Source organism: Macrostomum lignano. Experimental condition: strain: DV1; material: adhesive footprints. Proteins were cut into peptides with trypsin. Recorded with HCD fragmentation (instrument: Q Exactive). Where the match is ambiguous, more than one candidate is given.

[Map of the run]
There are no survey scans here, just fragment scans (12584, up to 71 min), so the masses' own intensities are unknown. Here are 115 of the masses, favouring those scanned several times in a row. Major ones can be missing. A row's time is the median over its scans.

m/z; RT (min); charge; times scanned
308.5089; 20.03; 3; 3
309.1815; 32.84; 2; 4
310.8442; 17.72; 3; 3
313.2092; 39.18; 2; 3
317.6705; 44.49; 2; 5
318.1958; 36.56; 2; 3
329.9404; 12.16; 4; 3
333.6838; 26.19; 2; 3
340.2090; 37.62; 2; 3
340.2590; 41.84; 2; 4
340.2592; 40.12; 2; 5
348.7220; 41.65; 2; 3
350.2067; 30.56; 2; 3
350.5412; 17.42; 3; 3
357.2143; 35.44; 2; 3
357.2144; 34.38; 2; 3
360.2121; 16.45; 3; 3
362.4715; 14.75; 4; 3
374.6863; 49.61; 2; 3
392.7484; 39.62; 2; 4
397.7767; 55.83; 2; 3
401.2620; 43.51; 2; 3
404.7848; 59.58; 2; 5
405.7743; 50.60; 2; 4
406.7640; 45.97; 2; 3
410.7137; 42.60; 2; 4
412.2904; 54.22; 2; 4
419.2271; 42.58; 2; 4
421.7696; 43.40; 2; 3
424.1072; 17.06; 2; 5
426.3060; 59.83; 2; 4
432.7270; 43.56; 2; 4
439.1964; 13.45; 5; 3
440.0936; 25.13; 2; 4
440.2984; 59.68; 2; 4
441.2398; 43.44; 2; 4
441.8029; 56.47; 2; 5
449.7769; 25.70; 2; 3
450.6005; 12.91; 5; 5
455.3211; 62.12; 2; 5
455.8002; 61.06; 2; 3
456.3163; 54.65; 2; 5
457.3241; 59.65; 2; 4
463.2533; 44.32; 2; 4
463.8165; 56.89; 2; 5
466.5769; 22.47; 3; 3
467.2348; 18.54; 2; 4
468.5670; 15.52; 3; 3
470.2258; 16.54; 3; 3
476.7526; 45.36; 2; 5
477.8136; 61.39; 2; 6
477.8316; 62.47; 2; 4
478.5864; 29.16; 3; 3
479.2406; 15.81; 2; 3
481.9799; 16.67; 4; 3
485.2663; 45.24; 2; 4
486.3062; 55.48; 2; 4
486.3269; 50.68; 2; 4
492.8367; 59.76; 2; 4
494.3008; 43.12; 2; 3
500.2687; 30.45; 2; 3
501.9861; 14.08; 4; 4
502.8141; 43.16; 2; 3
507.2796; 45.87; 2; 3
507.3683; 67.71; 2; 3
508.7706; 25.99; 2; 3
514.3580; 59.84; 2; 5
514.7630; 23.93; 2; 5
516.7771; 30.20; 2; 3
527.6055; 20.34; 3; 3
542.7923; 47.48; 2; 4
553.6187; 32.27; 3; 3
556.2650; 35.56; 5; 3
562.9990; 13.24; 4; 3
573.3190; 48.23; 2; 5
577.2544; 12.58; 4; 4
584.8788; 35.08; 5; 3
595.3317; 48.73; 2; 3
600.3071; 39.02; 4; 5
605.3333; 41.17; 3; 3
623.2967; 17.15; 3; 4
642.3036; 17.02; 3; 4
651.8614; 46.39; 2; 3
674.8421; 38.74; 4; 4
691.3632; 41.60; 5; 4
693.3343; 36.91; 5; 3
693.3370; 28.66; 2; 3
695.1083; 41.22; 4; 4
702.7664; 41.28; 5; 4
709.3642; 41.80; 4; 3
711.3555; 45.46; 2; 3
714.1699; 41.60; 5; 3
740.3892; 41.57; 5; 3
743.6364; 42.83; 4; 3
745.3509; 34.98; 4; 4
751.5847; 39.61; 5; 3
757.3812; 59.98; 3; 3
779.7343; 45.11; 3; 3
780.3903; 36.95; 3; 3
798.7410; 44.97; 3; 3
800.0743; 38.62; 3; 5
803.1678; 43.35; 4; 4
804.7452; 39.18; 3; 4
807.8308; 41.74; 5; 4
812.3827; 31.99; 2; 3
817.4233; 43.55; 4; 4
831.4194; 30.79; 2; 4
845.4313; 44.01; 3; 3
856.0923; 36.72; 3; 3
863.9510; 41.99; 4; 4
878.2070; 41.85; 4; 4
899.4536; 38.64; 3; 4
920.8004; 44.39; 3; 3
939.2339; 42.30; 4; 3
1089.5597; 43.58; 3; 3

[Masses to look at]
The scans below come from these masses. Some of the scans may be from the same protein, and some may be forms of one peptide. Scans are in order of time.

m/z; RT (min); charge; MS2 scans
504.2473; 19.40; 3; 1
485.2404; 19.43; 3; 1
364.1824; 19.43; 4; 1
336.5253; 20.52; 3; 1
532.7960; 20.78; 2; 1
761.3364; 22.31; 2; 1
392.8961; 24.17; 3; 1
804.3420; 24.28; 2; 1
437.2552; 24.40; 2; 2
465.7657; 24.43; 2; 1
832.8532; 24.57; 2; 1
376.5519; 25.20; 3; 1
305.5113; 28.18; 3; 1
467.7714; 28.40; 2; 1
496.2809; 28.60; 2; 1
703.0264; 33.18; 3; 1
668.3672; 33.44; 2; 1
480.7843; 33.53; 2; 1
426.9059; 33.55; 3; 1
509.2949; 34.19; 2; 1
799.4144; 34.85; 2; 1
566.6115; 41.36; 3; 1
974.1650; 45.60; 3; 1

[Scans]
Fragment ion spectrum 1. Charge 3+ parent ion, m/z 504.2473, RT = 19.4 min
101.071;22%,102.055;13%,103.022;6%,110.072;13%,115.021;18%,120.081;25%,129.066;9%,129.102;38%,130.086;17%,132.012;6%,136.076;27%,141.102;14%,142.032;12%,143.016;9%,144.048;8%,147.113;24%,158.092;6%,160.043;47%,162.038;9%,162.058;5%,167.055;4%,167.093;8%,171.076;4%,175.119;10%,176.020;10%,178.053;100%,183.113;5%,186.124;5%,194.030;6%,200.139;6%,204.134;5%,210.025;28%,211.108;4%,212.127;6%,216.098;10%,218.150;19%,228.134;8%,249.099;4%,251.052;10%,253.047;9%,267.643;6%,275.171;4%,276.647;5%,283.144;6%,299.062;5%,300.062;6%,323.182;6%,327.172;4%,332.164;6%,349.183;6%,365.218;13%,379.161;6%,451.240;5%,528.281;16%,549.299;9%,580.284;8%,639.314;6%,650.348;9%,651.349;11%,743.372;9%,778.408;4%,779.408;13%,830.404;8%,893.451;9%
Annotation: 129.102 is y1-H2O | 136.076 is immonium Y | 120.081 is immonium F | 147.113 is y1 | 101.071 is immonium Q | 218.150 is y2 | 130.086 is y1-NH3 | 528.281 is y4 | 365.218 is y3 | 102.055 is immonium E | 110.072 is immonium H | 743.372 is y6 | 830.404 is y7 | 580.284 is b5 | 200.139 is y2-H2O | 332.164 is b6-H2O++ | 323.182 is b2 | 379.161 is int SQY | 639.314 is y5-NH3 | 183.113 is y3++ | 451.240 is b4 | 186.124 is b1
Top hit: (cam)-KHGAETSSQYFAK - 55%; else KH(cam)GAETSSQYFAK - 25%; else K(cam)HGAETSSQYFAK - 10%
From: VWFD domain-containing protein (A0A1I8GGF5)

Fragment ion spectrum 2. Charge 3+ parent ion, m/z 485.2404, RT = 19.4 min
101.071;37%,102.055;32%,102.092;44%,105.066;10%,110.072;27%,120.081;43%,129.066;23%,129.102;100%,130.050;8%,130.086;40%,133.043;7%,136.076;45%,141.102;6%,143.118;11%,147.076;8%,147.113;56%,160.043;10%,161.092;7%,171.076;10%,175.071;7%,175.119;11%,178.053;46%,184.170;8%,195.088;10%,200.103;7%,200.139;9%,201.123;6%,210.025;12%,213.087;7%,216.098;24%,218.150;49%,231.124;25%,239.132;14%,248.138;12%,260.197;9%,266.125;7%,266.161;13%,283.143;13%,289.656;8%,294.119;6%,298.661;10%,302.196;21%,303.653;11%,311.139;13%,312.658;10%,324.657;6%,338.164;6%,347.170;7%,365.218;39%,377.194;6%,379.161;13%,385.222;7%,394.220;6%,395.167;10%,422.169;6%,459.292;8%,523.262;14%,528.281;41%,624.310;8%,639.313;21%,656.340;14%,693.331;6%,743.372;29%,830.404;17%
Annotation: 129.102 is y1-H2O | 147.113 is y1 | 218.150 is y2 | 136.076 is immonium Y | 120.081 is immonium F | 528.281 is y4 | 130.086 is y1-NH3 | 365.218 is y3 | 101.071 is immonium Q | 102.055 is immonium E | 743.372 is y6 | 110.072 is immonium H | 216.098 is int SQ | 129.066 is int GA | 639.313 is y5-NH3 | 830.404 is y7 | 656.340 is y5 | 523.262 is b5 | 283.143 is int YF-CO | 266.161 is b2 | 379.161 is int SQY | 311.139 is int YF | 303.653 is b6-H2O++ | 395.167 is int HGAE | 195.088 is int HG | 312.658 is b6++ | 200.139 is y2-H2O | 147.076 is int SS-CO | 624.310 is b6 | 175.071 is int SS | 266.125 is int HGA | 347.170 is b7-H2O++ | 394.220 is b4 | 201.123 is y2-NH3 | 377.194 is b4-NH3 | 693.331 is b7-H2O
Top hit: KHGAETSSQYFAK - 99%
From: VWFD domain-containing protein (A0A1I8GGF5)

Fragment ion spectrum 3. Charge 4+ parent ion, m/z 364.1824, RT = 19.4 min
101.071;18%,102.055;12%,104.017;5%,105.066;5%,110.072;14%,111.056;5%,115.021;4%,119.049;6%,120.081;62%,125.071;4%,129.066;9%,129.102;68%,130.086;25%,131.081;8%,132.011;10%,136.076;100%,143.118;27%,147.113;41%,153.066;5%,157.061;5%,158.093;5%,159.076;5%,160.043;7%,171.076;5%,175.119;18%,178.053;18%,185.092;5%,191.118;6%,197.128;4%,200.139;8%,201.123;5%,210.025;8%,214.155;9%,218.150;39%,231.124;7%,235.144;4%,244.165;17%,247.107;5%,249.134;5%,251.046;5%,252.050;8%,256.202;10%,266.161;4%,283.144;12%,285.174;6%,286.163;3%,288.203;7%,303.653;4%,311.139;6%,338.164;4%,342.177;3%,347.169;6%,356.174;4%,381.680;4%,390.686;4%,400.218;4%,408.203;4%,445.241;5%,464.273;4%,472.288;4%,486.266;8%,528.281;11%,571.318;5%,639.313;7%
The same neutral mass as scan 2, at another charge and at about the same time. The peaks in common include scan 2's b2, y1, y2 and y4.
Annotation: 136.076 is immonium Y | 129.102 is y1-H2O | 120.081 is immonium F | 147.113 is y1 | 218.150 is y2 | 130.086 is y1-NH3 | 101.071 is immonium Q | 110.072 is immonium H | 283.144 is int YF-CO | 102.055 is immonium E | 528.281 is y4 | 129.066 is int GA | 200.139 is y2-H2O | 639.313 is y5-NH3 | 311.139 is int YF | 347.169 is b7-H2O++ | 201.123 is y2-NH3 | 249.134 is b2-NH3 | 266.161 is b2 | 356.174 is b7++ | 303.653 is b6-H2O++ | 125.071 is b2-NH3++ | 390.686 is b8-H2O++
Top hit: KHGAETSSQYFAK - 90%
From: VWFD domain-containing protein (A0A1I8GGF5)

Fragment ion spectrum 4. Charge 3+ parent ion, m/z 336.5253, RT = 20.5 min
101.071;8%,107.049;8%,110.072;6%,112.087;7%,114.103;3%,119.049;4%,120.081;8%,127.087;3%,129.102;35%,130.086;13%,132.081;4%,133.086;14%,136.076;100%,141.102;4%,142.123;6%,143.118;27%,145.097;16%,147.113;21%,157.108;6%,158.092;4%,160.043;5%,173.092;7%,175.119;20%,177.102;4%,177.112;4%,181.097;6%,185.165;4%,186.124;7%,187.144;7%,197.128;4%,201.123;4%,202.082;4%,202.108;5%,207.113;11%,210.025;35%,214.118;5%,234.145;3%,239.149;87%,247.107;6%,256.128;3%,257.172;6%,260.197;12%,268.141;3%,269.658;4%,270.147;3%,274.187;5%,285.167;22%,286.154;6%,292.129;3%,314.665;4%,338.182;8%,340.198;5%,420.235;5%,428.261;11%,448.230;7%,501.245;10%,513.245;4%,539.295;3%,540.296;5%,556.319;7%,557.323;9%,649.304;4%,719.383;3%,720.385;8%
Annotation: 136.076 is immonium Y | 129.102 is y1-H2O | 285.167 is b2 | 147.113 is y1 | 130.086 is y1-NH3 | 260.197 is y2 | 101.071 is immonium Q | 112.087 is immonium R-NH3 | 448.230 is b3 | 257.172 is a2 | 420.235 is a3 | 649.304 is b5 | 268.141 is b2-NH3
Top hit: RQYSNVLK - 99%
From: VWFD domain-containing protein (A0A1I8GGF5)

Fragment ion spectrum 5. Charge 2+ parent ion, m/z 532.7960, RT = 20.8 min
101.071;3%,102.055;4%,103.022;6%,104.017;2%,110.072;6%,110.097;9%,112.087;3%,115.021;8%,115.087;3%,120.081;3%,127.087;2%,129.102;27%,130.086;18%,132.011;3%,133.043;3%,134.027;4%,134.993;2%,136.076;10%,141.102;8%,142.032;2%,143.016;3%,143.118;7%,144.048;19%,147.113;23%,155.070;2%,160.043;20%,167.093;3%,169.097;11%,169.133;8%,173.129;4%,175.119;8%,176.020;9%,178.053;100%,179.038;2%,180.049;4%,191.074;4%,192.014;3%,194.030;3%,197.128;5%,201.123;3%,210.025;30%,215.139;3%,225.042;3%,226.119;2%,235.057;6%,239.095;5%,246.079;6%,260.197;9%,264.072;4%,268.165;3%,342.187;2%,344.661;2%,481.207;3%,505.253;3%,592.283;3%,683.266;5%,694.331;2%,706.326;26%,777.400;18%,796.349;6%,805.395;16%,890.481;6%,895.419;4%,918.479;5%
Compared with scan 4, this peptide measures about 57.02 Da heavier. Recurring here: scan 4's y1 and y2. Moved by the same mass: that scan's b2 to 342.187, b3 to 505.253, b5 to 706.326.
Annotation: 129.102 is y1-H2O | 706.326 is b5 | 147.113 is y1 | 130.086 is y1-NH3 | 777.400 is a6 | 805.395 is b6 | 136.076 is immonium Y | 260.197 is y2 | 890.481 is a7 | 918.479 is b7 | 101.071 is immonium Q | 592.283 is b4 | 505.253 is b3 | 112.087 is immonium R-NH3 | 344.661 is b5-H2O++ | 342.187 is b2
Top hit: (cam)-RQYSNVLK - 60%
From: VWFD domain-containing protein (A0A1I8GGF5), if the peptide is right

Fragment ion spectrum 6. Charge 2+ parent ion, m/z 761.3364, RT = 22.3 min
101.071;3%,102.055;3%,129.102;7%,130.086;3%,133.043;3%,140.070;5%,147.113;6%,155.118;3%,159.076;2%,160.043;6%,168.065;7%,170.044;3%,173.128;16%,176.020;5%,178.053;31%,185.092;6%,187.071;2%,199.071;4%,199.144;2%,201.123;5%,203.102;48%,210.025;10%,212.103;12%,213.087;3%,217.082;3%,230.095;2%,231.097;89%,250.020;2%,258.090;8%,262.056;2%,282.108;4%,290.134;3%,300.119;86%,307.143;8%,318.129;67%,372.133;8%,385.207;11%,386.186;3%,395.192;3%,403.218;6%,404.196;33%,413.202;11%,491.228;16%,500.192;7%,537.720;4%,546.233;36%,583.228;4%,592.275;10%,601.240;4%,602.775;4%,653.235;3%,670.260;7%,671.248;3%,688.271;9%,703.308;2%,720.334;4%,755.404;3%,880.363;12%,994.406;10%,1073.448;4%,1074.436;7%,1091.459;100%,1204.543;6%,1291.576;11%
Annotation: 1091.459 is y9 | 231.097 is b2 | 300.119 is b3-H2O | 318.129 is b3 | 203.102 is a2 | 546.233 is y9++ | 404.196 is y3 | 173.128 is int SL-CO | 491.228 is y4 | 880.363 is y7 | 212.103 is int PN | 413.202 is b4-H2O | 1291.576 is y11 | 592.275 is y5 | 994.406 is y8 | 688.271 is int PNC(cam)QTS | 372.133 is int PNC(cam) | 307.143 is y2 | 258.090 is int PC(cam) | 1074.436 is y9-NH3 | 500.192 is int PNC(cam)Q | 129.102 is y1-H2O | 185.092 is int SP | 147.113 is y1 | 1204.543 is y10 | 201.123 is int SL | 720.334 is y6 | 199.071 is int ES-H2O | 1073.448 is y9-H2O | 537.720 is y9-NH3++ | 602.775 is y10++ | 601.240 is int PNC(cam)QT | 386.186 is y3-H2O | 213.087 is b2-H2O | 102.055 is immonium E | 217.082 is int ES | 290.134 is a3 | 101.071 is immonium Q | 133.043 is immonium C(cam) | 130.086 is y1-NH3 | 703.308 is y6-NH3 | 230.095 is int PC(cam)-CO
Top hit: TESLPNC(cam)QTSPC(cam)K - 99%
From: VWFD domain-containing protein (A0A1I8GGF5)

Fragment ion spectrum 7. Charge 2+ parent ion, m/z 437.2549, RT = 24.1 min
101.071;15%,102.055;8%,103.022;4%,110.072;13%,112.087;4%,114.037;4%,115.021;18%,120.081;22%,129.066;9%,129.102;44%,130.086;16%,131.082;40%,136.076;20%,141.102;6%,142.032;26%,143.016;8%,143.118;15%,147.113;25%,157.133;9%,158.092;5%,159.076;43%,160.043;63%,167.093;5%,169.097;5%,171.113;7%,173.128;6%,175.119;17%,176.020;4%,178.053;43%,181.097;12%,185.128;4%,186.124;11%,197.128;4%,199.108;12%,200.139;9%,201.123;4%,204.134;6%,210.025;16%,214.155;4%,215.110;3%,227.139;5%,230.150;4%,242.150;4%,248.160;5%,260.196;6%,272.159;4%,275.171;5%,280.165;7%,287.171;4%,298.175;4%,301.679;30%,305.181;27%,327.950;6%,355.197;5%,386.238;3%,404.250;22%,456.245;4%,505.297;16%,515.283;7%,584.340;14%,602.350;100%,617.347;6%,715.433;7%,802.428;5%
Annotation: 602.350 is y6 | 129.102 is y1-H2O | 159.076 is b2 | 131.082 is a2 | 301.679 is y6++ | 305.181 is y3 | 147.113 is y1 | 404.250 is y4 | 130.086 is y1-NH3 | 505.297 is y5 | 584.340 is y6-H2O | 181.097 is int PT-H2O | 199.108 is int PT | 157.133 is int AI-CO | 280.165 is int PTV-H2O | 715.433 is y7 | 171.113 is int PT-CO | 173.128 is int TV-CO | 355.197 is int PTVG | 248.160 is y2 | 456.245 is int PTVGT | 185.128 is int AI | 201.123 is int TV | 287.171 is y3-H2O | 272.159 is b3 | 230.150 is y2-H2O | 298.175 is int PTV | 386.238 is y4-H2O
Top hit: SAIPTVGTK - 99%
From: VWFD domain-containing protein (A0A1I8GGF5)

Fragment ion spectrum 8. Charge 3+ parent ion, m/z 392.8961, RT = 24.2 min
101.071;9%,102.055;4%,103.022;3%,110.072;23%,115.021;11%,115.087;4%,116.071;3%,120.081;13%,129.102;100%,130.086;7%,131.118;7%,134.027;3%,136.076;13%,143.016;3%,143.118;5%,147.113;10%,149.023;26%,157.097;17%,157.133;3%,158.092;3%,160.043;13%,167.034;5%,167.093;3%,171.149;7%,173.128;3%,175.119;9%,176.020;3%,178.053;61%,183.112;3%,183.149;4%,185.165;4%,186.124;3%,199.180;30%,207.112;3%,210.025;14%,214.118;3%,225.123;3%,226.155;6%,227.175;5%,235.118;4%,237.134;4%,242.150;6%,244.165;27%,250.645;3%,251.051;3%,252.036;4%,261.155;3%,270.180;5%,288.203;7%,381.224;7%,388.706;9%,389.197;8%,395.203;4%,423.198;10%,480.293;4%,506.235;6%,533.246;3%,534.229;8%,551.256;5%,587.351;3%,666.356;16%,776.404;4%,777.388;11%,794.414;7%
Annotation: 129.102 is a2 | 199.180 is int II-CO | 244.165 is y2 | 110.072 is immonium H | 157.097 is b2 | 666.356 is y6 | 777.388 is y7-NH3 | 423.198 is int GEVH | 147.113 is y1 | 388.706 is y7-H2O++ | 101.071 is immonium Q | 389.197 is y7-NH3++ | 381.224 is y3 | 794.414 is y7 | 130.086 is y1-NH3 | 242.150 is int IQ | 226.155 is y2-H2O | 227.175 is int II | 270.180 is b3 | 102.055 is immonium E | 235.118 is int HP | 480.293 is y4 | 776.404 is y7-H2O | 237.134 is int VH
Top hit: GVIIQGEVHPK - 99%
From: VWFD domain-containing protein (A0A1I8GGF5)

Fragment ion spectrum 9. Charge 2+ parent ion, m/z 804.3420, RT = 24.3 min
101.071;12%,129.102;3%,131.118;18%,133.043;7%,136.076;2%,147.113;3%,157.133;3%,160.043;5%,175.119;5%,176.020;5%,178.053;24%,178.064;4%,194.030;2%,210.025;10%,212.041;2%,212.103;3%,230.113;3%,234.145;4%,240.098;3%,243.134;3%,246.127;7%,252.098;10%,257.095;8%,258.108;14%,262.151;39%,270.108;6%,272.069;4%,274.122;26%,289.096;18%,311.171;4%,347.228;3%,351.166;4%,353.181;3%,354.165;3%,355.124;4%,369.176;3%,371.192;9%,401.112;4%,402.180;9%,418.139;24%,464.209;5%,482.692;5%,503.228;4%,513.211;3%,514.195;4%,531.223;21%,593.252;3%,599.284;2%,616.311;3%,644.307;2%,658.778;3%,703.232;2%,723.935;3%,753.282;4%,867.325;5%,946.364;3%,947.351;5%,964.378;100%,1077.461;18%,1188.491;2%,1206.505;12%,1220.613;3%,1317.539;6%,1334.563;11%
Annotation: 964.378 is y8 | 262.151 is y2 | 274.122 is b2 | 418.139 is int C(cam)QE | 531.223 is b4 | 289.096 is int C(cam)Q | 1077.461 is y9 | 258.108 is int QE | 101.071 is immonium Q | 1206.505 is y10 | 1334.563 is y11 | 402.180 is b3 | 371.192 is int QEL | 133.043 is immonium C(cam) | 246.127 is a2 | 1317.539 is y11-NH3 | 464.209 is y4 | 947.351 is y8-NH3 | 867.325 is y7 | 175.119 is y1 | 482.692 is y8++ | 503.228 is a4 | 753.282 is y6 | 514.195 is b4-NH3 | 353.181 is int QEL-H2O | 593.252 is y5 | 243.134 is int EL | 212.103 is int PN | 616.311 is a5 | 240.098 is int QE-H2O | 230.113 is int QE-CO | 513.211 is b4-H2O | 946.364 is y8-H2O | 658.778 is y11-H2O++ | 1188.491 is y10-H2O | 703.232 is int PNC(cam)ESD | 644.307 is b5
Top hit: IC(cam)QELPNC(cam)ESDSR - 99%
From: VWFD domain-containing protein (A0A1I8GGF5)

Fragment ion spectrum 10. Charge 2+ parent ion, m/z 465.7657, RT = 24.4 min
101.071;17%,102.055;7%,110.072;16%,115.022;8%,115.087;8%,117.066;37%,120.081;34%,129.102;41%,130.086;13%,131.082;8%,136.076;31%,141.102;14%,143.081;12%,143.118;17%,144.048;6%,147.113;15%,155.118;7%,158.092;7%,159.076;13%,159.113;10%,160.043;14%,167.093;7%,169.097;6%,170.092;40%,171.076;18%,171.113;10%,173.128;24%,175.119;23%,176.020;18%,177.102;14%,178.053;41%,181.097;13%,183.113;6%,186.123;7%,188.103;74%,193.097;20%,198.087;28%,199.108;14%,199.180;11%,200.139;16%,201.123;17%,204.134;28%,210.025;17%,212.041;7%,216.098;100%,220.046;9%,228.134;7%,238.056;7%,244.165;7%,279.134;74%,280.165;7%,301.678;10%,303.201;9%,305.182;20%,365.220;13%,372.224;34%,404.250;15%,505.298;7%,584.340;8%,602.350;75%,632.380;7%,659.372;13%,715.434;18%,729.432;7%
Compared with scan 7, this peptide measures about 57.02 Da heavier. Shared peaks include that scan's y1, y3, y4, y5, y6, y6++ and y7. Moved by the same mass: scan 7's b2 to 216.098.
Annotation: 216.098 is b2 | 602.350 is y6 | 188.103 is a2 | 129.102 is y1-H2O | 117.066 is a1 | 198.087 is b2-H2O | 305.182 is y3 | 715.434 is y7 | 404.250 is y4 | 147.113 is y1 | 130.086 is y1-NH3 | 301.678 is y6++ | 584.340 is y6-H2O | 505.298 is y5
Top hit: (cam)-SAIPTVGTK - 70%
From: VWFD domain-containing protein (A0A1I8GGF5), if the peptide is right

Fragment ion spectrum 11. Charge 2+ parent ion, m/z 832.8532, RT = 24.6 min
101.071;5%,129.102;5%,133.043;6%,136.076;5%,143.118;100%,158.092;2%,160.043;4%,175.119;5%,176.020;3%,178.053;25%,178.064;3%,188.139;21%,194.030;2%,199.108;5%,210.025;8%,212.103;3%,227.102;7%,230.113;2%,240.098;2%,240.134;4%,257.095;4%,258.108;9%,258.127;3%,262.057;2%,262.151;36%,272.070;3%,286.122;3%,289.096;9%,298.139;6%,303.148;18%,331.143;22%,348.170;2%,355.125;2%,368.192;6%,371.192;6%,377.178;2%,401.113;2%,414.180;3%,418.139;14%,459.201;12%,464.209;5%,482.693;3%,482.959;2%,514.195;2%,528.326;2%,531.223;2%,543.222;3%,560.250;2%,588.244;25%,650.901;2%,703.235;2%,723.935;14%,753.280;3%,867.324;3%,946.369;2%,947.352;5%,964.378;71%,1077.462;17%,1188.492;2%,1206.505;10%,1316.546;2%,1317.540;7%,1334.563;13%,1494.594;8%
Compared with scan 9, this peptide measures about 57.02 Da heavier. The peaks in common include that scan's y4, y6, y7, y8, y8++, y9, y10 and y11. Shifted by that mass: scan 9's b2 to 331.143, b3 to 459.201, b4 to 588.244.
Annotation: 143.118 is a1 | 964.378 is y8 | 262.151 is y2 | 588.244 is b4 | 331.143 is b2 | 303.148 is a2 | 1077.462 is y9 | 418.139 is int C(cam)QE | 1334.563 is y11 | 459.201 is b3 | 1206.505 is y10 | 258.108 is int QE | 289.096 is int C(cam)Q | 1494.594 is y12 | 1317.540 is y11-NH3 | 133.043 is immonium C(cam) | 371.192 is int QEL | 101.071 is immonium Q | 947.352 is y8-NH3 | 464.209 is y4 | 175.119 is y1 | 753.280 is y6 | 867.324 is y7 | 482.693 is y8++ | 212.103 is int PN | 531.223 is int C(cam)QEL | 560.250 is a4 | 1316.546 is y11-H2O | 240.098 is int QE-H2O | 1188.492 is y10-H2O | 946.369 is y8-H2O | 703.235 is int PNC(cam)ESD | 377.178 is y3 | 230.113 is int QE-CO | 158.092 is y1-NH3
Top hit: (cam)-IC(cam)QELPNC(cam)ESDSR - 85%
From: VWFD domain-containing protein (A0A1I8GGF5)

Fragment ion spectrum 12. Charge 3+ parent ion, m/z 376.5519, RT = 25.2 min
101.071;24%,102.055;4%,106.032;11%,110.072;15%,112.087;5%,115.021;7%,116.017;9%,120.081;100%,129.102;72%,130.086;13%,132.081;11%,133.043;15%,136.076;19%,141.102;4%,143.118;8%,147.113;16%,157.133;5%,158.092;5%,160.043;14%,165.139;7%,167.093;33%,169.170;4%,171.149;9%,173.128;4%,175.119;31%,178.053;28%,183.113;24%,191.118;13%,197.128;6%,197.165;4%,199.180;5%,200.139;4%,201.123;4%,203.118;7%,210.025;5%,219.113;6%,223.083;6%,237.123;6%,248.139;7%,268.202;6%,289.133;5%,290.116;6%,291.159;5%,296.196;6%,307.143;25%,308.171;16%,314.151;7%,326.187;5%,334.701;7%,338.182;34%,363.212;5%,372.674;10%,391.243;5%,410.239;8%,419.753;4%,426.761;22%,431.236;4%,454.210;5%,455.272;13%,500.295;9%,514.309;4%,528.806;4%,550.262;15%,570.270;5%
Annotation: 120.081 is immonium F | 175.119 is y1 | 110.072 is immonium H | 191.118 is a2 | 455.272 is y7++ | 219.113 is b2 | 158.092 is y1-NH3 | 112.087 is immonium R-NH3 | 363.212 is y5++ | 419.753 is y6++ | 528.806 is y8++ | 514.309 is y4-NH3
Top hit: AFALH(cam)SLRR - 55%; else (cam)-AFALHSLRR - 15%
From: VWFD domain-containing protein (A0A1I8GGF5), if the peptide is right

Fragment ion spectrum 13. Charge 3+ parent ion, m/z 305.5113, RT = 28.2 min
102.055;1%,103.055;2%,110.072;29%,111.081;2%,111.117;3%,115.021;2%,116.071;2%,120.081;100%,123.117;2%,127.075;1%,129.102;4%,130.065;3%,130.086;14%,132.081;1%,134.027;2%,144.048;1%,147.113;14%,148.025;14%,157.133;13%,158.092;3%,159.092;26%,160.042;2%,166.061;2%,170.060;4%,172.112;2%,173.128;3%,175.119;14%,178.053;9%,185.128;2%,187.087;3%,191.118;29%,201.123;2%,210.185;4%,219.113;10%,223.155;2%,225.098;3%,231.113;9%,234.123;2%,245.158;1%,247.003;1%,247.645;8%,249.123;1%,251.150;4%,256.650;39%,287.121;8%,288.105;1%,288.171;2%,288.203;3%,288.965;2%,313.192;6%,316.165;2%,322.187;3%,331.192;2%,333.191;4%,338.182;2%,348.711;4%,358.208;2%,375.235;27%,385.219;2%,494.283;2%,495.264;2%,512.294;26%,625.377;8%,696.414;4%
Annotation: 120.081 is immonium F | 256.650 is y4++ | 110.072 is immonium H | 191.118 is a2 | 375.235 is y3 | 512.294 is y4 | 175.119 is y1 | 157.133 is int AL-CO | 219.113 is b2 | 625.377 is y5 | 247.645 is y4-H2O++ | 313.192 is y5++ | 251.150 is int LH | 348.711 is y6++ | 696.414 is y6 | 173.128 is int SL-CO | 288.203 is y2 | 158.092 is y1-NH3 | 225.098 is int HS | 322.187 is int ALH | 223.155 is int LH-CO | 338.182 is int LHS | 494.283 is y4-H2O | 201.123 is int SL | 185.128 is int AL | 358.208 is y3-NH3 | 385.219 is b4-H2O | 495.264 is y4-NH3
Top hit: AFALHSLR - 99%
From: VWFD domain-containing protein (A0A1I8GGF5)

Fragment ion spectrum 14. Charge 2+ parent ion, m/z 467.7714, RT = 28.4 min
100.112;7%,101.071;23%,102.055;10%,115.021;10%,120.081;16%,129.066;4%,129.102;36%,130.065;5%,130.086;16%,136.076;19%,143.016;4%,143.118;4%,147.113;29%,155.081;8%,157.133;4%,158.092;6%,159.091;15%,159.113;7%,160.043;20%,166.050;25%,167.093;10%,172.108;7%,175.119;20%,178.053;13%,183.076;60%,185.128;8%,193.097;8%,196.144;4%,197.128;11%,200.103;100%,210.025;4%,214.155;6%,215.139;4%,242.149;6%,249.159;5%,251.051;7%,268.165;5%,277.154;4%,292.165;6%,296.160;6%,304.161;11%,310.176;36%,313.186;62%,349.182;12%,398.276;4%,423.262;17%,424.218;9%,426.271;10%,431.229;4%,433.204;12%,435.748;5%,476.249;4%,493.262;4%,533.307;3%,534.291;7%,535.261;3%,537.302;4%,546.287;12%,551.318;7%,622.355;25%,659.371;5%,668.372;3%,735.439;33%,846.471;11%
Annotation: 200.103 is b2 | 313.186 is b3 | 183.076 is b2-NH3 | 129.102 is y1-H2O | 310.176 is y2 | 735.439 is y6 | 147.113 is y1 | 622.355 is y5 | 101.071 is immonium Q | 136.076 is immonium Y | 423.262 is y3 | 130.086 is y1-NH3 | 846.471 is y7-NH3 | 426.271 is int LAQL | 185.128 is int LA | 172.108 is a2 | 534.291 is y4-NH3 | 551.318 is y4 | 242.149 is int QL | 214.155 is int QL-CO | 292.165 is y2-H2O | 296.160 is b3-NH3 | 249.159 is int LY-CO | 157.133 is int LA-CO | 476.249 is int AQLY | 277.154 is int LY | 533.307 is y4-H2O
Top hit: AQLAQLYK - 99%
From: VWFD domain-containing protein (A0A1I8GGF5)

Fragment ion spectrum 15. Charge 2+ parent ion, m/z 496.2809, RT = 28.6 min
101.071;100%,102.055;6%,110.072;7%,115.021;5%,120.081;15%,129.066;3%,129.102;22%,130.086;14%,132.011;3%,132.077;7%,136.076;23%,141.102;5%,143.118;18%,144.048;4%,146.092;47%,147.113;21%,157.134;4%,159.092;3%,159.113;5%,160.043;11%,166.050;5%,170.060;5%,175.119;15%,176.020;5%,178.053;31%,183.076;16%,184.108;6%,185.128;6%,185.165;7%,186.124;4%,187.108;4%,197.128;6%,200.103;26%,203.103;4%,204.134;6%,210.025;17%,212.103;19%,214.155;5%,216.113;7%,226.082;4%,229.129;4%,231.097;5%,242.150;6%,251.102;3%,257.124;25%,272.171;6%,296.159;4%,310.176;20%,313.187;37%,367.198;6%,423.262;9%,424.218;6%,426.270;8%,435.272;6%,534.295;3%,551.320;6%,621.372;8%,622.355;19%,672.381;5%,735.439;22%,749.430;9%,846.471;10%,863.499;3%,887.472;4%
Against scan 14, this peptide measures about 57.02 Da heavier. Shared peaks include scan 14's y1, y2, y3, y4, y5 and y6. Moved by the same mass: that scan's b2 to 257.124.
Annotation: 101.071 is a1 | 313.187 is int QLA | 257.124 is b2 | 136.076 is immonium Y | 129.102 is y1-H2O | 735.439 is y6 | 147.113 is y1 | 310.176 is y2 | 622.355 is y5 | 130.086 is y1-NH3 | 846.471 is y7-NH3 | 423.262 is y3 | 426.270 is int LAQL | 424.218 is b4-NH3 | 551.320 is y4 | 229.129 is a2 | 863.499 is y7 | 129.066 is b1 | 534.295 is y4-NH3
Top hit: (cam)-AQLAQLYK - 90%
From: VWFD domain-containing protein (A0A1I8GGF5)

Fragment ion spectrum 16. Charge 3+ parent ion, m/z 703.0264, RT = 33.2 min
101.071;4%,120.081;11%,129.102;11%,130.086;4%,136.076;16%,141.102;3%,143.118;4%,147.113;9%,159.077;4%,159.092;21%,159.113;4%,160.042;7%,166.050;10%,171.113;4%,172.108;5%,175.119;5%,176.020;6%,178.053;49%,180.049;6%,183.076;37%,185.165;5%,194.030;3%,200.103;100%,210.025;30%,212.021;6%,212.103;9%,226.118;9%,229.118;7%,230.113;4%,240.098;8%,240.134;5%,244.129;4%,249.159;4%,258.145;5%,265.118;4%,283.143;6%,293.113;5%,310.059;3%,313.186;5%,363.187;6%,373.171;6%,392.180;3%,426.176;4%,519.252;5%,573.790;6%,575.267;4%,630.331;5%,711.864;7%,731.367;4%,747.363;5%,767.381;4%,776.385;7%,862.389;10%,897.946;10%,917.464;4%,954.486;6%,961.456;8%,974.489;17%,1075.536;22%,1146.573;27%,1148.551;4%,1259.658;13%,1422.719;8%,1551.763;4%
Annotation: 200.103 is b2 | 183.076 is b2-NH3 | 1146.573 is y11 | 1075.536 is y10 | 974.489 is y9 | 136.076 is immonium Y | 1259.658 is y12 | 129.102 is y1-H2O | 897.946 is y17++ | 226.118 is int GSV-H2O | 212.103 is int ATG-H2O | 147.113 is y1 | 1422.719 is y13 | 229.118 is int VE | 776.385 is y14++ | 711.864 is y13++ | 363.187 is y3 | 373.171 is int GSVE | 954.486 is y18++ | 573.790 is y11++ | 172.108 is a2 | 313.186 is b3 | 630.331 is y12++ | 258.145 is y2-H2O | 293.113 is int EY | 230.113 is int ATG | 130.086 is y1-NH3 | 1551.763 is y14 | 917.464 is y8 | 244.129 is int GSV | 159.077 is int TG | 731.367 is y6 | 101.071 is immonium Q | 575.267 is y5 | 265.118 is int EY-CO | 171.113 is int IG | 767.381 is y14-H2O++ | 143.118 is int IG-CO | 392.180 is int VEY
Top hit: AQIGSVEYLATGSVRPDSEK - 99%
From: VWFD domain-containing protein (A0A1I8GGF5)

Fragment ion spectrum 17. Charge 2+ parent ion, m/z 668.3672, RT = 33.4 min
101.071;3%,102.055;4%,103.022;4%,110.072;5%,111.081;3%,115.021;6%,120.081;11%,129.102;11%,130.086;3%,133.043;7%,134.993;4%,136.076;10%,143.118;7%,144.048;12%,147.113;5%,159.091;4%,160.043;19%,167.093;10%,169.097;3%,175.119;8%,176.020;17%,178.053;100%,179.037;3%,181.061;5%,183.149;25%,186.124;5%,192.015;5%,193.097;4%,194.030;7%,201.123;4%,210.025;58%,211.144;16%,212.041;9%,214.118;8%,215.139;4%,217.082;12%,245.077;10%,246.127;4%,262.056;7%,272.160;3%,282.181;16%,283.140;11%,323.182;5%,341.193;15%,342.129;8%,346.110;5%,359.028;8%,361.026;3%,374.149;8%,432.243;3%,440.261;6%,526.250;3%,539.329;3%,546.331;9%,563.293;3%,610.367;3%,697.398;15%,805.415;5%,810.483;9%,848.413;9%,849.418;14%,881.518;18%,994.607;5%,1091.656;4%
Annotation: 881.518 is y8 | 282.181 is int PLA | 341.193 is y2 | 697.398 is y6 | 217.082 is a2 | 129.102 is y1-H2O | 245.077 is b2 | 546.331 is y10++ | 810.483 is y7 | 342.129 is b3 | 440.261 is y3 | 147.113 is y1 | 323.182 is y2-H2O | 994.607 is y9 | 110.072 is immonium H | 1091.656 is y10 | 102.055 is immonium E | 610.367 is y5 | 526.250 is b5 | 130.086 is y1-NH3 | 539.329 is y4 | 272.160 is int ALS
Top hit: DEPLALSAVVH(cam)K - 90%
From: VWFD domain-containing protein (A0A1I8GGF5)

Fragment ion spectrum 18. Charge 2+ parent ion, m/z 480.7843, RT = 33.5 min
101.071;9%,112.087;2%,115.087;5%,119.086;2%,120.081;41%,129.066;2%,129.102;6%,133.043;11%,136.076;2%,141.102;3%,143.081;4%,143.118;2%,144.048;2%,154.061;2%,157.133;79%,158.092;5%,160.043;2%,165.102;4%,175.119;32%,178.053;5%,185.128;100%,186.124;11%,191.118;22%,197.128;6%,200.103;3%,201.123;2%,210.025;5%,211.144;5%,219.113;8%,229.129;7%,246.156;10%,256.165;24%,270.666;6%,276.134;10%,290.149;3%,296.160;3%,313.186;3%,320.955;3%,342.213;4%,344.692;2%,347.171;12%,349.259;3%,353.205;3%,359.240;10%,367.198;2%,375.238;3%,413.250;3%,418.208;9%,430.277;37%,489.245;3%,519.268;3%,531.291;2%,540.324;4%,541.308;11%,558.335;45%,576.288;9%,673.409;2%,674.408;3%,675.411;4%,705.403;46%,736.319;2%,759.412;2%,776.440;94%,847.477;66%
Annotation: 185.128 is b2 | 776.440 is y7 | 157.133 is a2 | 847.477 is y8 | 705.403 is y6 | 558.335 is y5 | 120.081 is immonium F | 430.277 is y4 | 175.119 is y1 | 256.165 is b3 | 191.118 is int AF-CO | 347.171 is int AFQ | 541.308 is y5-NH3 | 359.240 is y3 | 276.134 is int FQ | 246.156 is y2 | 418.208 is int AAFQ | 101.071 is immonium Q | 219.113 is int AF | 229.129 is y2-NH3 | 115.087 is int AA-CO | 158.092 is y1-NH3 | 143.081 is int AA | 342.213 is y3-NH3 | 413.250 is y4-NH3 | 313.186 is int QAL | 200.103 is int QA | 353.205 is y6++ | 290.149 is int AAF | 531.291 is b5 | 759.412 is y7-NH3 | 344.692 is y6-NH3++ | 112.087 is immonium R-NH3
Top hit: IAAFQALAR - 99%
From: VWFD domain-containing protein (A0A1I8GGF5)

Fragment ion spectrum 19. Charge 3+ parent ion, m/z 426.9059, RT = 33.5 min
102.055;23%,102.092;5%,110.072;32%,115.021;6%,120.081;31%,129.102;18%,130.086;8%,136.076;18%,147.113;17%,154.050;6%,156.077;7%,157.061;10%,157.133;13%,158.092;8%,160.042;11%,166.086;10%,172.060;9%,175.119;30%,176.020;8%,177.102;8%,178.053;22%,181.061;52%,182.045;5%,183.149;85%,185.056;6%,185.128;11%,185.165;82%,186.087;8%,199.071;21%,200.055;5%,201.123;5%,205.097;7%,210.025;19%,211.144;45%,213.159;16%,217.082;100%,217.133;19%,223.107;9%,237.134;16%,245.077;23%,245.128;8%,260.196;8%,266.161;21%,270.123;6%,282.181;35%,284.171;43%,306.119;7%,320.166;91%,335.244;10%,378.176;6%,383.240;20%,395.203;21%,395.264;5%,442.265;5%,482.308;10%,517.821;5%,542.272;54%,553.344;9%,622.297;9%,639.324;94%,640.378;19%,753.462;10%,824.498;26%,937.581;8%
Relative to scan 17, this peptide measures about 57.02 Da lighter. Shared peaks include scan 17's b2 and y1. Moved by the same mass: that scan's y2 to 284.171, y3 to 383.240, y4 to 482.308, y5 to 553.344, y6 to 640.378.
Annotation: 217.082 is a2 | 284.171 is y2 | 282.181 is int PLA | 110.072 is immonium H | 824.498 is y8 | 102.055 is immonium E | 245.077 is b2 | 266.161 is y2-H2O | 383.240 is y3 | 640.378 is y6 | 129.102 is y1-H2O | 147.113 is y1 | 482.308 is y4 | 753.462 is y7 | 553.344 is y5 | 937.581 is y9 | 130.086 is y1-NH3 | 395.264 is int PLAL | 517.821 is y10++
Top hit: DEPLALSAVVHK - 99%
From: VWFD domain-containing protein (A0A1I8GGF5)

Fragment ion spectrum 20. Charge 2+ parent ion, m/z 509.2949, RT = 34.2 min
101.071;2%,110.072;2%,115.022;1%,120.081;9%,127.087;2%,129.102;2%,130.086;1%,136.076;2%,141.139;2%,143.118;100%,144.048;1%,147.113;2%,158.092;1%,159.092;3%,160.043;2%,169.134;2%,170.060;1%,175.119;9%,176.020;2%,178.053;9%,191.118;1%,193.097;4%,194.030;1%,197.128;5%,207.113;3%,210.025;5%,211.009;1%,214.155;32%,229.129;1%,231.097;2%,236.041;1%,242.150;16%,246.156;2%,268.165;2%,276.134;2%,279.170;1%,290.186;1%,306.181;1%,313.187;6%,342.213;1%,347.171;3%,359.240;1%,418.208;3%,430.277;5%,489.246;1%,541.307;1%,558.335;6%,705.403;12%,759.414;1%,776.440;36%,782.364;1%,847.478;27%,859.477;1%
Relative to scan 18, this peptide measures about 57.02 Da heavier. Shared peaks include that scan's y1, y2, y3, y4, y5, y6, y7 and y8. Moved by the same mass: scan 18's b2 to 242.150, b3 to 313.187.
Annotation: 143.118 is a1 | 776.440 is y7 | 214.155 is a2 | 847.478 is y8 | 242.150 is b2 | 705.403 is y6 | 120.081 is immonium F | 175.119 is y1 | 558.335 is y5 | 313.187 is b3 | 430.277 is y4 | 347.171 is int AFQ | 418.208 is int AAFQ | 101.071 is immonium Q | 246.156 is y2 | 276.134 is int FQ | 229.129 is y2-NH3 | 359.240 is y3 | 158.092 is y1-NH3 | 759.414 is y7-NH3 | 342.213 is y3-NH3 | 541.307 is y5-NH3
Top hit: (cam)-IAAFQALAR - 85%
From: VWFD domain-containing protein (A0A1I8GGF5)

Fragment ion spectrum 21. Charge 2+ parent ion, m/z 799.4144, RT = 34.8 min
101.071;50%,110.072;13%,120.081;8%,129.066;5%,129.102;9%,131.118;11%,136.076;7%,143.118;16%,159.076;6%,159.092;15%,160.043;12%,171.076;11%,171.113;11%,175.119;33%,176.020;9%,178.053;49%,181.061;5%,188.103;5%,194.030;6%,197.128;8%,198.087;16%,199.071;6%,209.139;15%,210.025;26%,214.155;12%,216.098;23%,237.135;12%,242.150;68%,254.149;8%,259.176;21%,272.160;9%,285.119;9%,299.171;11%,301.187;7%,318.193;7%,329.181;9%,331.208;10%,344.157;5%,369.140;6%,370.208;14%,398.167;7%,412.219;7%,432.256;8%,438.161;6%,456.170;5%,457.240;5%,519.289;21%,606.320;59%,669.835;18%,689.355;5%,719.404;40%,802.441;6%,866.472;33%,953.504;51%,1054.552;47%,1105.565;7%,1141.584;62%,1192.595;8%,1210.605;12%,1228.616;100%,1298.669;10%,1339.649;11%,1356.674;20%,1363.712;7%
Annotation: 1228.616 is y12 | 242.150 is b3 | 1141.584 is y11 | 606.320 is y6 | 953.504 is y9 | 101.071 is a2 | 1054.552 is y10 | 719.404 is y7 | 175.119 is y1 | 866.472 is y8 | 216.098 is int QS | 519.289 is y5 | 1356.674 is y13 | 669.835 is y13-H2O++ | 143.118 is int GI-CO | 198.087 is int QS-H2O | 370.208 is b4 | 214.155 is a3 | 1210.605 is y12-H2O | 1339.649 is y13-NH3 | 299.171 is int GIQ | 171.113 is int GI | 331.208 is y3 | 329.181 is int IQS | 432.256 is y4 | 120.081 is immonium F | 159.076 is int TG | 457.240 is b5 | 129.066 is b2 | 188.103 is int QS-CO
Top hit: AGIQSSTSFLSSTGVR - 99%
From: VWFD domain-containing protein (A0A1I8GGF5)

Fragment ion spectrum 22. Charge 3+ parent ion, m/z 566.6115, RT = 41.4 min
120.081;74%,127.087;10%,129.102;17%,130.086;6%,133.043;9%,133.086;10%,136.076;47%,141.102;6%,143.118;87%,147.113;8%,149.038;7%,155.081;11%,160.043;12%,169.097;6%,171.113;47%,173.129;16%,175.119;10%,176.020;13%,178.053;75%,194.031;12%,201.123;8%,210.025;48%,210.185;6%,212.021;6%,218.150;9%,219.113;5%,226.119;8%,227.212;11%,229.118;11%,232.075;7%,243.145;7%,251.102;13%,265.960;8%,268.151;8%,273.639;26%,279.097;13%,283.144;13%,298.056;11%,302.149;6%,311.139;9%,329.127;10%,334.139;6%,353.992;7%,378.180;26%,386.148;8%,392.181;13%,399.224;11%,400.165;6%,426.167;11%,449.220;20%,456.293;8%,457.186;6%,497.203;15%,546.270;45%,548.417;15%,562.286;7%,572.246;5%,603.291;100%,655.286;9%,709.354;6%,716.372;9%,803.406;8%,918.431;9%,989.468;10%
Annotation: 603.291 is y6 | 143.118 is a2 | 120.081 is immonium F | 171.113 is b2 | 136.076 is immonium Y | 546.270 is y5 | 273.639 is y5++ | 378.180 is y3 | 449.220 is y4 | 129.102 is y1-H2O | 497.203 is int DYFA | 251.102 is int DY-CO | 279.097 is int DY | 283.144 is int YF-CO | 392.181 is int IDY | 155.081 is int GP | 426.167 is int DYF | 399.224 is b4 | 229.118 is int ID | 127.087 is int GP-CO | 329.127 is int PAC(cam) | 989.468 is y10 | 218.150 is y2 | 918.431 is y9 | 311.139 is int YF | 716.372 is y7 | 133.043 is immonium C(cam) | 201.123 is y2-NH3 | 147.113 is y1 | 226.119 is int GPA | 386.148 is int GPAC(cam) | 803.406 is y8 | 562.286 is b5 | 232.075 is int AC(cam) | 400.165 is int PAC(cam)A | 169.097 is int PA | 302.149 is y6++ | 334.139 is int FAD | 709.354 is b6 | 130.086 is y1-NH3 | 141.102 is int PA-CO | 219.113 is int FA
Top hit: AVIDYFADSLGPAC(cam)AK - 99%
From: VWFD domain-containing protein (A0A1I8GGF5)

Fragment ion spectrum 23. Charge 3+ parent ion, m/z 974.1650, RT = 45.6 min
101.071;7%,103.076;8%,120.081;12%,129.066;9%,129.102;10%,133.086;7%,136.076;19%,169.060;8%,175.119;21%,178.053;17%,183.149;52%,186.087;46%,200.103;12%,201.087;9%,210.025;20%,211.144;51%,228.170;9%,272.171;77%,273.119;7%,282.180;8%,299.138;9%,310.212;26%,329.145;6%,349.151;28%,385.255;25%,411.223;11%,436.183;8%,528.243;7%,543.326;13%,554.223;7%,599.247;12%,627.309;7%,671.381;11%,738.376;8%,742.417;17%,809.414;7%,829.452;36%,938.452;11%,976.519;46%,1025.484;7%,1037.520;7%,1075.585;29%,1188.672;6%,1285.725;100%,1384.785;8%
Annotation: 1285.725 is y12 | 272.171 is y2 | 183.149 is int PI-CO | 211.144 is int PI | 186.087 is b2 | 976.519 is y9 | 829.452 is y8 | 1075.585 is y10 | 349.151 is b3 | 310.212 is int VPI | 385.255 is y3 | 175.119 is y1 | 136.076 is immonium Y | 742.417 is y7 | 543.326 is y5 | 200.103 is int AQ | 120.081 is immonium F | 599.247 is b5 | 671.381 is y6 | 411.223 is int PALE | 201.087 is int EA | 129.066 is int AG | 169.060 is b2-NH3 | 1384.785 is y13 | 282.180 is int PAL | 101.071 is immonium Q | 329.145 is int QAE | 1188.672 is y11
Top hit: GQYYSPALEAGAQAEVPIVFSAQSAIPR - 99%
From: VWFD domain-containing protein (A0A1I8GGF5)

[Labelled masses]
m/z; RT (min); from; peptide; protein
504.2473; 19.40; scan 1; (cam)-KHGAETSSQYFAK (site uncertain); VWFD domain-containing protein (A0A1I8GGF5)
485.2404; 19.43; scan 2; KHGAETSSQYFAK; VWFD domain-containing protein (A0A1I8GGF5)
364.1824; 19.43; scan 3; KHGAETSSQYFAK; VWFD domain-containing protein (A0A1I8GGF5)
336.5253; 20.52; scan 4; RQYSNVLK; VWFD domain-containing protein (A0A1I8GGF5)
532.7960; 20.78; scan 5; (cam)-RQYSNVLK (uncertain); VWFD domain-containing protein (A0A1I8GGF5), if the peptide is right
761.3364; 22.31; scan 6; TESLPNC(cam)QTSPC(cam)K; VWFD domain-containing protein (A0A1I8GGF5)
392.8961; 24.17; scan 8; GVIIQGEVHPK; VWFD domain-containing protein (A0A1I8GGF5)
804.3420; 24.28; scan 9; IC(cam)QELPNC(cam)ESDSR; VWFD domain-containing protein (A0A1I8GGF5)
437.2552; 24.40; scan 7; SAIPTVGTK; VWFD domain-containing protein (A0A1I8GGF5)
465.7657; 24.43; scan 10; (cam)-SAIPTVGTK (uncertain); VWFD domain-containing protein (A0A1I8GGF5), if the peptide is right
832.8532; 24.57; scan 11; (cam)-IC(cam)QELPNC(cam)ESDSR; VWFD domain-containing protein (A0A1I8GGF5)
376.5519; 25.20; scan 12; AFALH(cam)SLRR (uncertain); VWFD domain-containing protein (A0A1I8GGF5), if the peptide is right
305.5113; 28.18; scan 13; AFALHSLR; VWFD domain-containing protein (A0A1I8GGF5)
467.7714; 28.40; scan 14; AQLAQLYK; VWFD domain-containing protein (A0A1I8GGF5)
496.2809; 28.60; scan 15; (cam)-AQLAQLYK; VWFD domain-containing protein (A0A1I8GGF5)
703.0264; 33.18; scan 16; AQIGSVEYLATGSVRPDSEK; VWFD domain-containing protein (A0A1I8GGF5)
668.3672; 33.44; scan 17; DEPLALSAVVH(cam)K; VWFD domain-containing protein (A0A1I8GGF5)
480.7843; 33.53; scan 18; IAAFQALAR; VWFD domain-containing protein (A0A1I8GGF5)
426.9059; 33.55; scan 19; DEPLALSAVVHK; VWFD domain-containing protein (A0A1I8GGF5)
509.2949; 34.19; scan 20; (cam)-IAAFQALAR; VWFD domain-containing protein (A0A1I8GGF5)
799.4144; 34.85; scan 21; AGIQSSTSFLSSTGVR; VWFD domain-containing protein (A0A1I8GGF5)
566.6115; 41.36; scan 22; AVIDYFADSLGPAC(cam)AK; VWFD domain-containing protein (A0A1I8GGF5)
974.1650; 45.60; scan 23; GQYYSPALEAGAQAEVPIVFSAQSAIPR; VWFD domain-containing protein (A0A1I8GGF5)

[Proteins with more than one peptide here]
- Scans 1, 2, 3, 4, 6, 7, 8, 9, 11, 13, 14, 15, 16, 17, 18, 19, 20, 21, 22 and 23: 14 peptides of VWFD domain-containing protein (A0A1I8GGF5). These scans cover residues 327-339, 378-385, 405-413, 476-500, 503-518, 562-569, 597-605, 669-704, 902-917, 997-1009 and 1104-1134 of its 3924 residues. Scans 5, 10 and 12 may belong here too.